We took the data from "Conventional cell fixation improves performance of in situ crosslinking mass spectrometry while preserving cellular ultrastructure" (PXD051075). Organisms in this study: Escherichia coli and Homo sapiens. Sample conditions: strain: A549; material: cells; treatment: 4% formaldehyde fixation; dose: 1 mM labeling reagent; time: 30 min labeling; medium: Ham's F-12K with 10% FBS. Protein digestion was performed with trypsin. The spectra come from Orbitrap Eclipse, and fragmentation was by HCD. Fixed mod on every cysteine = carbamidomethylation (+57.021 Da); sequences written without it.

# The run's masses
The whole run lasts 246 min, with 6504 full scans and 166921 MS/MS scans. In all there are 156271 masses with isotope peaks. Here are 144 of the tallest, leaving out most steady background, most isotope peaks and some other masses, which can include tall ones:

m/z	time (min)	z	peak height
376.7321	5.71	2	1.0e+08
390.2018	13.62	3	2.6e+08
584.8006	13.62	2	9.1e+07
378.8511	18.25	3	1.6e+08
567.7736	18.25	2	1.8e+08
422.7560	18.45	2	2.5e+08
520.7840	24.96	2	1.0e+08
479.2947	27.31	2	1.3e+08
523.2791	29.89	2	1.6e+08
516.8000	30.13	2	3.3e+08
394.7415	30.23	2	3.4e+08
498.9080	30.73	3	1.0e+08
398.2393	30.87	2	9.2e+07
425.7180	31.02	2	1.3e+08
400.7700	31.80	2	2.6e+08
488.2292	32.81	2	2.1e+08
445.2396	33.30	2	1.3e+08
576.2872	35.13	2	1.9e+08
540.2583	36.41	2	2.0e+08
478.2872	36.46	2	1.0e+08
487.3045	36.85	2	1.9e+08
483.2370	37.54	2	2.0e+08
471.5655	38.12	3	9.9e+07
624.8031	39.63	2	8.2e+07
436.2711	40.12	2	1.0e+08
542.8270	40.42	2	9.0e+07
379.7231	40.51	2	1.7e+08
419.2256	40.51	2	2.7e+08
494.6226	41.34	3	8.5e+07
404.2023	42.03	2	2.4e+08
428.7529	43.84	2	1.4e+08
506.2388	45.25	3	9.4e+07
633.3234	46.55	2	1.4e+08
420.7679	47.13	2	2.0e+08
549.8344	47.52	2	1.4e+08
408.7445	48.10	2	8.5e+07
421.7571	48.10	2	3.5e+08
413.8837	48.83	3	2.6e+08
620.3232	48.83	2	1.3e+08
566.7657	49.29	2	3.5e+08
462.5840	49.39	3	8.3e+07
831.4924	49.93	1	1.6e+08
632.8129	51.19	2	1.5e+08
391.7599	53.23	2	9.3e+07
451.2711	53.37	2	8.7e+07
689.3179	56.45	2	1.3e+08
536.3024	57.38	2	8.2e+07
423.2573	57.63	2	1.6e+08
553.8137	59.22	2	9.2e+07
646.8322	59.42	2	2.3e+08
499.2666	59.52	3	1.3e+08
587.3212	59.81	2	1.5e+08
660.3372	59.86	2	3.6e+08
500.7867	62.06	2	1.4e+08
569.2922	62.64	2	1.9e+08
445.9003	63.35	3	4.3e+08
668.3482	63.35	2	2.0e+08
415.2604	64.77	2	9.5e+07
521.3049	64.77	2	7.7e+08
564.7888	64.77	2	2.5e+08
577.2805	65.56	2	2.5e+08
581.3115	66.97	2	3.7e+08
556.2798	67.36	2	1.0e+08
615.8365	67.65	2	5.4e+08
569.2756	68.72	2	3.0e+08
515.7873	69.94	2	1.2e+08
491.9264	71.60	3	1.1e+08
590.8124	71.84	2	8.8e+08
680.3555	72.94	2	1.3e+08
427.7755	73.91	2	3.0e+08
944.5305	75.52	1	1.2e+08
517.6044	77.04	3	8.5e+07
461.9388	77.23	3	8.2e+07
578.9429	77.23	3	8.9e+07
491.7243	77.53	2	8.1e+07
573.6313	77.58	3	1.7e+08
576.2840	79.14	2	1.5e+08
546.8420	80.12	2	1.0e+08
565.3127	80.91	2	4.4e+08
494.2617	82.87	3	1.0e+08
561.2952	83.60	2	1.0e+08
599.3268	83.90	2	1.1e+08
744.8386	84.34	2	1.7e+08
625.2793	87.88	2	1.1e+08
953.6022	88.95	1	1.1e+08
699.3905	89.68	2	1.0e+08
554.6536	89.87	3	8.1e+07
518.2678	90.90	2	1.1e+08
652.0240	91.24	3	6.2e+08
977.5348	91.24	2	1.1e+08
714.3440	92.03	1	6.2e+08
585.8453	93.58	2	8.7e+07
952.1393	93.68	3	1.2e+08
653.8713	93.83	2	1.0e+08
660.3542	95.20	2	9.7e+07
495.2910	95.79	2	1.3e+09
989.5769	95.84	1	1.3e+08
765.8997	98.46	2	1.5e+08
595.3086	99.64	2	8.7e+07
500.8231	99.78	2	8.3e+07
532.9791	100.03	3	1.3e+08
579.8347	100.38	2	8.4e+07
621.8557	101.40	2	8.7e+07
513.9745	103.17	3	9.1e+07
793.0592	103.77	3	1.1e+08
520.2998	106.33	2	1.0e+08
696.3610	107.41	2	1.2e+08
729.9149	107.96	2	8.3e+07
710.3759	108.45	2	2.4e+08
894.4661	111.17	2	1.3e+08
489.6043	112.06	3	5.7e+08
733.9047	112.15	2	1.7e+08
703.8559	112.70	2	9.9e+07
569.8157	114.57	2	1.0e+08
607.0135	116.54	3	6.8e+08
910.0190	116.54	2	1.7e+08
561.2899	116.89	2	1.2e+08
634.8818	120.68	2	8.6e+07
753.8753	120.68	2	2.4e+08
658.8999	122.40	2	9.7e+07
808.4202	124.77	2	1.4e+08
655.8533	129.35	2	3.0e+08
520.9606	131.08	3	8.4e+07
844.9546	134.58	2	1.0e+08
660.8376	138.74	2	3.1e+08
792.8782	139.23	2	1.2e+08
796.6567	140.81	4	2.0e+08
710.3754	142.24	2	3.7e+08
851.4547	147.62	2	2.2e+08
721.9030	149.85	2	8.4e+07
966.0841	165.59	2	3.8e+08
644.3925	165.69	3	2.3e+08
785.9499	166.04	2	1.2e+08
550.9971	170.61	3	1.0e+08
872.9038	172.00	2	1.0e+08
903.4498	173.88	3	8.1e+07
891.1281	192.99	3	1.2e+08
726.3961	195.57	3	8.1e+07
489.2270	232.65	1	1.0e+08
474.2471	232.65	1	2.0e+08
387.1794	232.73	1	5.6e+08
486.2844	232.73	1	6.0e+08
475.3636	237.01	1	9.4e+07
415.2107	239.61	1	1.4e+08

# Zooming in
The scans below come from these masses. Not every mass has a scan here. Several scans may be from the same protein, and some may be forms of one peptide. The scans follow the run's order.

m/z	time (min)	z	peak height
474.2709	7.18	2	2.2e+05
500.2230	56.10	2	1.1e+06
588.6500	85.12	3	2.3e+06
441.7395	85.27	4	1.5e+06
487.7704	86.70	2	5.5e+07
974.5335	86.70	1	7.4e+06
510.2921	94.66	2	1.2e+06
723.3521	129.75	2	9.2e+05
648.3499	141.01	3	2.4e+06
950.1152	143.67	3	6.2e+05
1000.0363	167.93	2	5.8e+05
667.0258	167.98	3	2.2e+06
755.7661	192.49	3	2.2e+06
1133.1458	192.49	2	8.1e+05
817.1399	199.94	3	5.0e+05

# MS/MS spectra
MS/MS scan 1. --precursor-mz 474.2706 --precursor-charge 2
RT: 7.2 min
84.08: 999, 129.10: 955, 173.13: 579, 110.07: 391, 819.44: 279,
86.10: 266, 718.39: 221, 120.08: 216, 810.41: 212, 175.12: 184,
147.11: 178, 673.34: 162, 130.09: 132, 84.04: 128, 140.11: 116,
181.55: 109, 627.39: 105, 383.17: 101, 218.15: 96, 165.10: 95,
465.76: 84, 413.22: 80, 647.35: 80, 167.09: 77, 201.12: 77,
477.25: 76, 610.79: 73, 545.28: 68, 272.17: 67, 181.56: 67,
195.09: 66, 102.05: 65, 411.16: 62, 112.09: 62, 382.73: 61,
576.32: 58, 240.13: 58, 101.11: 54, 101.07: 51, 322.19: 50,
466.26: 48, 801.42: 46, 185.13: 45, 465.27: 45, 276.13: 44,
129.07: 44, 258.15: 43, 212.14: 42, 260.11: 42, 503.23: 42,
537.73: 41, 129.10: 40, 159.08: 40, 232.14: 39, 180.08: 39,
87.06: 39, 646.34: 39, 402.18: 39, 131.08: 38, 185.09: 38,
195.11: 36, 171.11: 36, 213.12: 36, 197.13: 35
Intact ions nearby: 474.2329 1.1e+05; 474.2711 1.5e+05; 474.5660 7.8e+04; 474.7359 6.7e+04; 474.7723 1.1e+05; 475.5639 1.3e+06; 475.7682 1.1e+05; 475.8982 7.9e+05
Interpretation: KTAAVCVAK (very high, 99%)
Fragment matches:
immonium K-NH3 84.08
y1-H2O 129.10
y8 819.44
y7 718.39
y1 147.11
y1-NH3 130.09
y2 218.15
y6 647.35
y2-NH3 201.12
y4 477.25
y5 576.32
a1 101.11
b8 801.42
parent-H2O²⁺ 465.27
b2-H2O 212.14
b2-NH3 213.12

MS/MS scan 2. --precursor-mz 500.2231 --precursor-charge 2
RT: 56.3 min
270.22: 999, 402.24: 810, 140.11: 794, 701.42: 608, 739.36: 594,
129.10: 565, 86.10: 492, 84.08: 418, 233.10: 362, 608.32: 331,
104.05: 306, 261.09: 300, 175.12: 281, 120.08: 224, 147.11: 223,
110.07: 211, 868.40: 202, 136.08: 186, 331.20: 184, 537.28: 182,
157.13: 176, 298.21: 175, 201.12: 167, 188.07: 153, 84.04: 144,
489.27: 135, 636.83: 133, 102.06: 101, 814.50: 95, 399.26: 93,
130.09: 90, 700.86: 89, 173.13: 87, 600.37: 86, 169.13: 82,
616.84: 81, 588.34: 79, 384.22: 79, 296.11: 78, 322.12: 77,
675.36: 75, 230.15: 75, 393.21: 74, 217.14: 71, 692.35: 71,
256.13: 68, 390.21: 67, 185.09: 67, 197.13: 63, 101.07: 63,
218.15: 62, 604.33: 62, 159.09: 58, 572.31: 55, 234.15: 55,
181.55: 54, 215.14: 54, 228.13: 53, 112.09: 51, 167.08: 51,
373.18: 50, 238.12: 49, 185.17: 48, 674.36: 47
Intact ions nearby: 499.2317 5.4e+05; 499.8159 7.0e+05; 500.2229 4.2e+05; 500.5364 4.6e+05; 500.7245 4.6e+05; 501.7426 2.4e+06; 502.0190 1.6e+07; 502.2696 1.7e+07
Interpretation: MEMAFNTR (very high, 99%)
Fragment matches:
y6 739.36
a2 233.10
y5 608.32
immonium M 104.05
b2 261.09
y1 175.12
immonium F 120.08
y7 868.40
y4 537.28
immonium E-H2O 84.04
immonium E 102.06
y3 390.21
immonium R-NH3 112.09
y3-NH3 373.18
Apparently also in the isolation window: TKYPTQSGKPPLLVSAPSK [z=4] - y1 147.11, b2 230.15, y2 234.15, y3 331.20, b3 393.21, y4 402.24, y5 489.27, y6 588.34, y7 701.42, y8 814.50

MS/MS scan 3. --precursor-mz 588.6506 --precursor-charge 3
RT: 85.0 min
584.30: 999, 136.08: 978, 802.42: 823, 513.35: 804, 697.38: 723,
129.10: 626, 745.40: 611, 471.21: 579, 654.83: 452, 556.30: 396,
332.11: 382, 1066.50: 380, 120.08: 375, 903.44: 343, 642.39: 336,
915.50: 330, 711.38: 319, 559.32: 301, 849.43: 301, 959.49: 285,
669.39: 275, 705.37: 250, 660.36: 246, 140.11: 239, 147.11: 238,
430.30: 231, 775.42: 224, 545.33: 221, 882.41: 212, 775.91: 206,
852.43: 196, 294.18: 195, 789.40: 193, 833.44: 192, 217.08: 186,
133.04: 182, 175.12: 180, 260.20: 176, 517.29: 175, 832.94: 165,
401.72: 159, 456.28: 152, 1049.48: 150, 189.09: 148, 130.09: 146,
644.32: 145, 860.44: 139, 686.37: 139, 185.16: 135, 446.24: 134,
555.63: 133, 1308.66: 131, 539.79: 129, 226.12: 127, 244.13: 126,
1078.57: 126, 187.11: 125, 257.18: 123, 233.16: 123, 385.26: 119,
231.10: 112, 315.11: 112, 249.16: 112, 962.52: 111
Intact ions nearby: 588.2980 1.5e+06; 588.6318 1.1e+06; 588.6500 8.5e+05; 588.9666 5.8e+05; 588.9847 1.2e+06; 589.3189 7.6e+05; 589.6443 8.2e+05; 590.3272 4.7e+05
Interpretation: VDKITEYLCEPLRK (very high, 99%)
Fragment matches:
immonium Y 136.08
y6 802.42
y4 513.35
y1-H2O 129.10
y10²⁺ 654.83
y5 642.39
y7 915.50
y11²⁺ 711.38
b7 849.43
y1 147.11
y12²⁺ 775.42
y13²⁺ iso1 833.44
immonium C(cam) 133.04
y12³⁺ 517.29
y13²⁺ 832.94
y6²⁺ 401.72
b4 456.28
y1-NH3 130.09
b6 686.37
y13³⁺ 555.63
y10 1308.66
y8²⁺ 539.79
y8 1078.57
a2 187.11
y4²⁺ 257.18
b8 962.52
Apparently also in the isolation window: SEDVWLEAAR [z=2] - y1 175.12, b2 217.08, b3 332.11, y4 446.24, y5 559.32, y6 745.40, y8 959.49

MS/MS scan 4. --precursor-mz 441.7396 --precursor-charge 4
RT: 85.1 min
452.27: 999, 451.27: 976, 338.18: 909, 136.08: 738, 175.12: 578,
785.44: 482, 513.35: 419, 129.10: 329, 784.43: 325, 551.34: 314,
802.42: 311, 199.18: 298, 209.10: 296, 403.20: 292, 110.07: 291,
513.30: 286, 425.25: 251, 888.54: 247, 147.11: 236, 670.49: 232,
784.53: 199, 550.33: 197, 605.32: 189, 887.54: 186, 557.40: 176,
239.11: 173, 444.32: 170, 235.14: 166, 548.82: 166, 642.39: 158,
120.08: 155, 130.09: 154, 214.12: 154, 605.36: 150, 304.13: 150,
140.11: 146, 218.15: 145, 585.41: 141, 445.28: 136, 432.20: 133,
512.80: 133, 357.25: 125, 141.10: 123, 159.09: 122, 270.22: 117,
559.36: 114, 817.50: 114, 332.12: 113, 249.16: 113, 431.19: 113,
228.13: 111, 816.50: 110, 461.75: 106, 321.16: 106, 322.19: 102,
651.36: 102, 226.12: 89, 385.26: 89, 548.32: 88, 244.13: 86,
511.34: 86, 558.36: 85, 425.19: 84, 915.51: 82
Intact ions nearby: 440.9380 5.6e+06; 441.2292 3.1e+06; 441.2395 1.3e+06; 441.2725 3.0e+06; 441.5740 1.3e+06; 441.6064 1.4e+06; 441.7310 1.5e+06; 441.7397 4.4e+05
The same neutral mass as scan 3, in a different charge state and at about the same time. Shared peaks include scan 3's y1, y4, y5, y6 and y7.
Interpretation: VDKITEYLCEPLRK (high, 90%)
Fragment matches:
immonium Y 136.08
y4 513.35
y1-H2O 129.10
y6 802.42
y1 147.11
y5 642.39
y1-NH3 130.09
y7 915.51

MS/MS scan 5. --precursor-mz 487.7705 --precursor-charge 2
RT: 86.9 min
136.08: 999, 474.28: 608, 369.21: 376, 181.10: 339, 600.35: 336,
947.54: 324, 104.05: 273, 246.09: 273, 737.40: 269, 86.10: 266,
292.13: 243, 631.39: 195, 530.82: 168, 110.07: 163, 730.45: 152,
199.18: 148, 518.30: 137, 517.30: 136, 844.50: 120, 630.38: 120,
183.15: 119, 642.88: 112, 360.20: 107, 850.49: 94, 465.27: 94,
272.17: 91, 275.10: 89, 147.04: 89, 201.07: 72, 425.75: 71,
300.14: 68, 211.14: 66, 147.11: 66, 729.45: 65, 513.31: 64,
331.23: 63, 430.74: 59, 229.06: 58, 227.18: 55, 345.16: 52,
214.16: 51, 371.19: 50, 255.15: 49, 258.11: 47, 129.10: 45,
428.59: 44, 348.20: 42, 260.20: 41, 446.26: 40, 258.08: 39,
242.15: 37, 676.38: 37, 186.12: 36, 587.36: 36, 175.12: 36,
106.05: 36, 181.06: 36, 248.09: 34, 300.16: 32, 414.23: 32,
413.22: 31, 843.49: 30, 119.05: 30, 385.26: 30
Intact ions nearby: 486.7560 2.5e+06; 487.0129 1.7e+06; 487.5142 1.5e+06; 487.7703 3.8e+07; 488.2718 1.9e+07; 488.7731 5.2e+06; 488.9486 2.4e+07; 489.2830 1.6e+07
Interpretation: MNVLADALK (very high, 99%)
Fragment matches:
immonium M 104.05
b2 246.09
immonium L/I 86.10
y5 517.30
y6 630.38
y1 147.11
y7 729.45
y3 331.23
b2-NH3 229.06
b3 345.16
y1-H2O 129.10
y2 260.20
y4 446.26
y8 843.49

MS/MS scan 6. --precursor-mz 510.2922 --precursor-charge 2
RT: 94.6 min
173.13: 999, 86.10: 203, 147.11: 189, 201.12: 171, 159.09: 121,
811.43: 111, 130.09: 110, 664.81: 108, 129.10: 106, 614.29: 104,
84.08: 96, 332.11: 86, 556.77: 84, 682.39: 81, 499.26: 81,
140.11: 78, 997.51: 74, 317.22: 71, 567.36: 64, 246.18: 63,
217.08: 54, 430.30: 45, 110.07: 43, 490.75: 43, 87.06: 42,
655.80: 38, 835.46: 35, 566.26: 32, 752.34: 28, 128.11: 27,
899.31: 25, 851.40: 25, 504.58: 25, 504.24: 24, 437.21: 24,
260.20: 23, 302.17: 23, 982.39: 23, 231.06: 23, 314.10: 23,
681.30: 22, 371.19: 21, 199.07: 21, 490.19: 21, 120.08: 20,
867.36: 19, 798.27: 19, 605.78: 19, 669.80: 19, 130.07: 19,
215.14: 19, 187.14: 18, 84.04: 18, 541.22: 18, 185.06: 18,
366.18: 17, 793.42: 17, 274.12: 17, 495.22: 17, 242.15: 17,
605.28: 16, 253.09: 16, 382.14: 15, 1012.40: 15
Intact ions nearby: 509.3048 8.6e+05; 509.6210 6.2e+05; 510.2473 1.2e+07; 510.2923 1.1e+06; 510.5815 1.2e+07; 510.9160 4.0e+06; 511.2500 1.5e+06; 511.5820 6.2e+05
Interpretation: K[Propionyl]GEIFELK (moderate, 75%)
Fragment matches:
immonium L/I 86.10
y1 147.11
y1-NH3 130.09
y1-H2O 129.10
immonium K-NH3 84.08
y7 835.46
y2 260.20
b3 371.19
immonium F 120.08
immonium E-H2O 84.04
b2 242.15

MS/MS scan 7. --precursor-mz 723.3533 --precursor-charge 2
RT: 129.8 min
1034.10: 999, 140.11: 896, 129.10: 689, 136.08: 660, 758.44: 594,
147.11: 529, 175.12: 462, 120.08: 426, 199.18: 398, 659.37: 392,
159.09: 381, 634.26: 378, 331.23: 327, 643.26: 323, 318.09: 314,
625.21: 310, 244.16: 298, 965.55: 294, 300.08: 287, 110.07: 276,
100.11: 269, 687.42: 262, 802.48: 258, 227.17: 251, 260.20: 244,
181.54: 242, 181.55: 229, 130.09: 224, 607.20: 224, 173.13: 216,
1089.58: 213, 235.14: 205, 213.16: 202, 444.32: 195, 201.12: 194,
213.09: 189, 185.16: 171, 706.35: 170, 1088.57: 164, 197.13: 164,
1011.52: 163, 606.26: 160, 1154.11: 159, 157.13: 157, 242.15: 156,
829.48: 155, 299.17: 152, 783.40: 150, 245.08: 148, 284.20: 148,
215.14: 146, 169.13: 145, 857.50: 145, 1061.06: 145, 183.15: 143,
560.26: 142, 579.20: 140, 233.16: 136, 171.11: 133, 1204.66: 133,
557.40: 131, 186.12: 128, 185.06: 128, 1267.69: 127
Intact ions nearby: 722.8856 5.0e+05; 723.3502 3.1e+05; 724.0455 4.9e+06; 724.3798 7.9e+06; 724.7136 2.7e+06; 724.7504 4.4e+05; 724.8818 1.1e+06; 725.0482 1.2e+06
Interpretation: DSDYYNMLLK[Propionyl]K (high, 90%)
Fragment matches:
y1-H2O 129.10
immonium Y 136.08
y1 147.11
y2 331.23
b3 318.09
y7 965.55
b3-H2O 300.08
y6 802.48
y1-NH3 130.09
y3 444.32
y4 557.40
b2-H2O 185.06

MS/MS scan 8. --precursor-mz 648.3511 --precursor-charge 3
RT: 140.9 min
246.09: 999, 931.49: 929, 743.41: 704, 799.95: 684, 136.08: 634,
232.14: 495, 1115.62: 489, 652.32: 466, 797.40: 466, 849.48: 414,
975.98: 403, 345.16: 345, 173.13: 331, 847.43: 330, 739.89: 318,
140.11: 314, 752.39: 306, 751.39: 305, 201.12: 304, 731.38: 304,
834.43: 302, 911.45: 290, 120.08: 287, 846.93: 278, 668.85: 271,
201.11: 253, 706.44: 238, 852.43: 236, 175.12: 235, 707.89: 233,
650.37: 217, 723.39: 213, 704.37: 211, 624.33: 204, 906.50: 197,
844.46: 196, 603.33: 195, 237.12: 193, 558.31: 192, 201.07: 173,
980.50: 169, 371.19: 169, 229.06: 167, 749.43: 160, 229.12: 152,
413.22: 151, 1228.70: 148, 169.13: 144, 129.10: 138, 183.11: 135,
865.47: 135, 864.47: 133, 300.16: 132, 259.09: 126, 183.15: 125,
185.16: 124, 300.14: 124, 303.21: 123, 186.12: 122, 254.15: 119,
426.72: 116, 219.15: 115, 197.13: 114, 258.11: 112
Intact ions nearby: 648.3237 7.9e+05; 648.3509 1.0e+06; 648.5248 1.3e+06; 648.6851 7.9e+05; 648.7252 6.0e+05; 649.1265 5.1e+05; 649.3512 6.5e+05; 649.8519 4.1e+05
Against scan 5, the neutral mass is about 968.51 Da heavier. The peaks in common include that scan's b2 and b3. Moved by the same mass: scan 5's y1 to 1115.62 (y9 here), y2 to 1228.70 (y10 here).
Interpretation: MNVLADALK[Propionyl]SINNAEKR (high, 90%)
Fragment matches:
b2 246.09
y8 931.49
y13²⁺ 743.41
y14²⁺ 799.95
y9 1115.62
y15²⁺ 849.48
b3 345.16
y6 731.38
y1 175.12
y12²⁺ 707.89
y11²⁺ 650.37
y16²⁺ 906.50
y7 844.46
y9²⁺ 558.31
LADA internal 371.19
b2-NH3 229.06
y10 1228.70
LAD internal 300.16
y2 303.21
ADA internal 258.11

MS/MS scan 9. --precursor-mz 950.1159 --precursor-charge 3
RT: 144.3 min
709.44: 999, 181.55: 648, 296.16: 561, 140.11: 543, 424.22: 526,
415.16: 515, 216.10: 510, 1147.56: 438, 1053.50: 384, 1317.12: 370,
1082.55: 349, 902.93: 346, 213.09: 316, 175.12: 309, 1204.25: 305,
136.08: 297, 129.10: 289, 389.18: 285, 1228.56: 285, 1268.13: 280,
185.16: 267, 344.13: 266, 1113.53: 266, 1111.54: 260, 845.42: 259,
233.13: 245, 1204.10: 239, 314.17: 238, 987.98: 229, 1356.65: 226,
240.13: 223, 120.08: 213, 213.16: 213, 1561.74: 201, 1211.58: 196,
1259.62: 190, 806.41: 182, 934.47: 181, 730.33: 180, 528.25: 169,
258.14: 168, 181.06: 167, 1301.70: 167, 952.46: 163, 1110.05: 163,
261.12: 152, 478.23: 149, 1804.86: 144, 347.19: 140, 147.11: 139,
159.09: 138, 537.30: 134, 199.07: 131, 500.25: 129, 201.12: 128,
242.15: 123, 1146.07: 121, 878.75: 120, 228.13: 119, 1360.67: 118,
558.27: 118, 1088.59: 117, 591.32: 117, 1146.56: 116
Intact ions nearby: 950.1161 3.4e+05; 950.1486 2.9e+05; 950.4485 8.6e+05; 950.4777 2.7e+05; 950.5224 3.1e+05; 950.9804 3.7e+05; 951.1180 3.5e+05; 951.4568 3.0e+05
Interpretation: SQPDMAIMAVN[Deamidated]SFVKDCEDPNPLIR (very high, 99%)
Fragment matches:
y6 709.44
PDMA internal 415.16
b2 216.10
y18²⁺ 1053.50
y23²⁺ 1317.12
y15²⁺ 902.93
y1 175.12
y10 1228.56
PDM internal 344.13
y9 1113.53
y14²⁺ 845.42
y17²⁺ 987.98
y11 1356.65
immonium F 120.08
PDMAI internal 528.25
y16²⁺ 952.46
y19²⁺ 1110.05
y15 1804.86
b2-NH3 199.07

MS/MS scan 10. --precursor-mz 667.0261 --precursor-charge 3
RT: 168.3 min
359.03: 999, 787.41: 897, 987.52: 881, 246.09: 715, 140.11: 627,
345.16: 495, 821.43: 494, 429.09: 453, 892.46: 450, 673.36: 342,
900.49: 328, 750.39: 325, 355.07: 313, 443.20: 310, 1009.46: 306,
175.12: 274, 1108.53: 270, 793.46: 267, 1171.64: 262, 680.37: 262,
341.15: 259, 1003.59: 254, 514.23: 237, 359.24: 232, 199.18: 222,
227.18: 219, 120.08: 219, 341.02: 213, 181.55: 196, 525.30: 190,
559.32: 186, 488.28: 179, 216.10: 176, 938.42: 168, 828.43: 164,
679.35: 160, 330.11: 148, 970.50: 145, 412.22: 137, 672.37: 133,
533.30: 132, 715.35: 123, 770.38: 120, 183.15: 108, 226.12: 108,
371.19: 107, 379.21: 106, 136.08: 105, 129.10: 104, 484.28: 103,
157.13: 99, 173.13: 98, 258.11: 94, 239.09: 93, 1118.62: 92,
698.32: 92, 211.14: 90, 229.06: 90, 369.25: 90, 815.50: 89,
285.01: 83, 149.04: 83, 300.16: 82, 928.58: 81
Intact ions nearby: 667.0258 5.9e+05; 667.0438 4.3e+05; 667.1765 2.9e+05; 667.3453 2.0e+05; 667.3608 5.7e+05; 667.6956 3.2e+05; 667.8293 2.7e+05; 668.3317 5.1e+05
Relative to scan 8, the neutral mass is about 56.03 Da heavier. Shared peaks include scan 8's b2, b3 and y1. Moved by the same mass: that scan's y2 to 359.24, y6 to 787.41, y7 to 900.49, y8 to 987.52, y9 to 1171.64.
Interpretation: MNVLADALK[Propionyl]SINNAEK[Propionyl]R (high, 90%)
Fragment matches:
y6 787.41
y8 987.52
b2 246.09
b3 345.16
y5 673.36
y7 900.49
y1 175.12
y9 1171.64
y2 359.24
y4 559.32
y3 488.28
b8 828.43
y8-NH3 970.50
b7 715.35
y6-NH3 770.38
LADA internal 371.19
DALK[Propionyl] internal 484.28
ADA internal 258.11
b7-NH3 698.32
b2-NH3 229.06
ALK[Propionyl] internal 369.25
LAD internal 300.16

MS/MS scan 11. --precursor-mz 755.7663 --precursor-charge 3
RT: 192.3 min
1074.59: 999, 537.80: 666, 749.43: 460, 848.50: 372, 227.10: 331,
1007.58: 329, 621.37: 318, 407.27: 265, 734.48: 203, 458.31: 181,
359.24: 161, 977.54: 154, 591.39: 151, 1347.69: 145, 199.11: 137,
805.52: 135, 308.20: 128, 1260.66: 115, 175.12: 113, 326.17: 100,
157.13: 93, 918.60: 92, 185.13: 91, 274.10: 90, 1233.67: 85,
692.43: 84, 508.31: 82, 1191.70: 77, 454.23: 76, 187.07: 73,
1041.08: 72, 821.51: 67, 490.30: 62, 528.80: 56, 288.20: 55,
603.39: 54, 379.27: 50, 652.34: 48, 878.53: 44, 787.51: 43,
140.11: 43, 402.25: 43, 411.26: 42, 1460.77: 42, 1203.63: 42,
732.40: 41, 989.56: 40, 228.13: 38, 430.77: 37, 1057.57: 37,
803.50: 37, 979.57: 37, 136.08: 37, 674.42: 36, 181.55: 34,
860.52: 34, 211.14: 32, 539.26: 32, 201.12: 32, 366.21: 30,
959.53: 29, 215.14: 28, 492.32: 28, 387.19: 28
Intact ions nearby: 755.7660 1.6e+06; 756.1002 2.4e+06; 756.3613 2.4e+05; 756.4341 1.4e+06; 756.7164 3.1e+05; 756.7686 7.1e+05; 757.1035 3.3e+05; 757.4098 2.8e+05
Interpretation: LAPPLVTLLSGEPEVQYVALR (very high, 99%)
Fragment matches:
y9 1074.59
y9²⁺ 537.80
y6 749.43
y7 848.50
EP internal 227.10
y5 621.37
PPLV internal 407.27
y4 458.31
y3 359.24
y8 977.54
b6 591.39
y12 1347.69
EP-CO internal 199.11
b8 805.52
PPL internal 308.20
y11 1260.66
y1 175.12
PEV internal 326.17
a2 157.13
b9 918.60
b2 185.13
SGE internal 274.10
b7 692.43
PPLVT internal 508.31
b12 1191.70
PEVQ internal 454.23
GE internal 187.07
y19²⁺ 1041.08
y9-H2O²⁺ 528.80
y2 288.20
b8-H2O 787.51
PLVT internal 411.26
y13 1460.77
y10 1203.63
y6-NH3 732.40
VQ internal 228.13
y9-NH3 1057.57
immonium Y 136.08
b7-H2O 674.42
PL internal 211.14
VT internal 201.12
y8-H2O 959.53
TL internal 215.14
b5 492.32
LSGE internal 387.19

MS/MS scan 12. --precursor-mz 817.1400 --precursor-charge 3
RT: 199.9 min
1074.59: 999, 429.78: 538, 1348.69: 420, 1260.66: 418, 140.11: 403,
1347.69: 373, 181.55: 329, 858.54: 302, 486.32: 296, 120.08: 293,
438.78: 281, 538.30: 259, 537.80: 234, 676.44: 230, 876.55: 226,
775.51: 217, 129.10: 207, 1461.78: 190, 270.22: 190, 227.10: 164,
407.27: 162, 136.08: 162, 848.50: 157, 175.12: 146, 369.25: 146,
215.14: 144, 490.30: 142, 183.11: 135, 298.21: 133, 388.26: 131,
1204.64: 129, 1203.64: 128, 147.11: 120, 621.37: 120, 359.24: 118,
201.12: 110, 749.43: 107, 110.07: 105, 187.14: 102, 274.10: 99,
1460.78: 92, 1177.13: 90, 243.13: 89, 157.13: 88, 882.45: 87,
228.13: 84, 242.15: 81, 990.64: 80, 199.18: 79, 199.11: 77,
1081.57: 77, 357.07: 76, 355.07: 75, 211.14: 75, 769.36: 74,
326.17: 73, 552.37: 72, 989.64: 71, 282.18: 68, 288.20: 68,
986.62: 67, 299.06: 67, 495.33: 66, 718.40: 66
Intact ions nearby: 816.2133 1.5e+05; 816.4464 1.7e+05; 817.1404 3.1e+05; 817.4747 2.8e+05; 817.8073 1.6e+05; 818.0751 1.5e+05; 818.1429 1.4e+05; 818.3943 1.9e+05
Against scan 11, this peptide measures about 184.12 Da heavier. Recurring here: that scan's y6, y7, y9, y9²⁺, y10, y11, y12 and y13. Shifted by that mass: that scan's b2 to 369.25 (b3 here), b5 to 676.44 (b6 here), b6 to 775.51 (b7 here), b7 to 876.55 (b8 here), b8 to 989.64 (b9 here).
Interpretation: K[Propionyl]LAPPLVTLLSGEPEVQYVALR (moderate, 70%); [Propionyl]-KLAPPLVTLLSGEPEVQYVALR (very low, 15%)
Fragment matches (first sequence):
y9 1074.59
b8-H2O²⁺ 429.78
y12 iso1 1348.69
y11 1260.66
y12 1347.69
b8-H2O 858.54
b9-H2O²⁺ 486.32
b8²⁺ 438.78
y9²⁺ iso1 538.30
y9²⁺ 537.80
b6 676.44
b8 876.55
b7 775.51
a2 270.22
EP internal 227.10
PPLV internal 407.27
immonium Y 136.08
y7 848.50
y1 175.12
b3 369.25
TL internal 215.14
VT-H2O internal 183.11
b2 298.21
b7²⁺ 388.26
y10 iso1 1204.64
y10 1203.64
y5 621.37
y3 359.24
VT internal 201.12
y6 749.43
TL-CO internal 187.14
SGE internal 274.10
y13 1460.78
a1 157.13
VQ internal 228.13
b9 iso1 990.64
EP-CO internal 199.11
PL internal 211.14
PEV internal 326.17
b9 989.64
b5²⁺ 282.18
y2 288.20
b9²⁺ 495.33

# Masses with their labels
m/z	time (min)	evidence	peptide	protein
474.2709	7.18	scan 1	KTAAVCVAK	AP2B1 (or a close relative)
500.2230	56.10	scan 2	MEMAFNTR	NLN
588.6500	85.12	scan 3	VDKITEYLCEPLRK	AP2B1 (or a close relative)
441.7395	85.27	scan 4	VDKITEYLCEPLRK	AP2B1 (or a close relative)
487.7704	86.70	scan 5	MNVLADALK	RPS15A
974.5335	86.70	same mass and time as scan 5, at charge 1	MNVLADALK	RPS15A
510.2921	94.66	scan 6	K[Propionyl]GEIFELK (uncertain)	AP2B1 (or a close relative), if the peptide is right
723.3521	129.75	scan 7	DSDYYNMLLK[Propionyl]K	AP2B1
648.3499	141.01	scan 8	MNVLADALK[Propionyl]SINNAEKR	RPS15A
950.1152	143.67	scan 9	SQPDMAIMAVN[Deamidated]SFVKDCEDPNPLIR	AP2B1
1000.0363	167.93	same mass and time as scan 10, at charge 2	MNVLADALK[Propionyl]SINNAEK[Propionyl]R	RPS15A
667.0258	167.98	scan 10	MNVLADALK[Propionyl]SINNAEK[Propionyl]R	RPS15A
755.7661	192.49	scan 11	LAPPLVTLLSGEPEVQYVALR	AP2B1
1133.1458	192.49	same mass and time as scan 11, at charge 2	LAPPLVTLLSGEPEVQYVALR	AP2B1
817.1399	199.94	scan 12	K[Propionyl]LAPPLVTLLSGEPEVQYVALR (site uncertain)	AP2B1

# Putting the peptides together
- Scans 1, 3, 4, 7, 9, 11 and 12: 6 peptides of AP-2 complex subunit beta (AP2B1, P63010). These scans cover residues 79-103, 115-128, 139-147 and 273-304 of its 937 residues. 2 of the peptides could also come from a close relative. Scan 6 may belong here too.
- Scans 5, 8 and 10: 2 peptides of Small ribosomal subunit protein uS8 (RPS15A, P62244). These scans cover residues 4-20 of its 130 residues.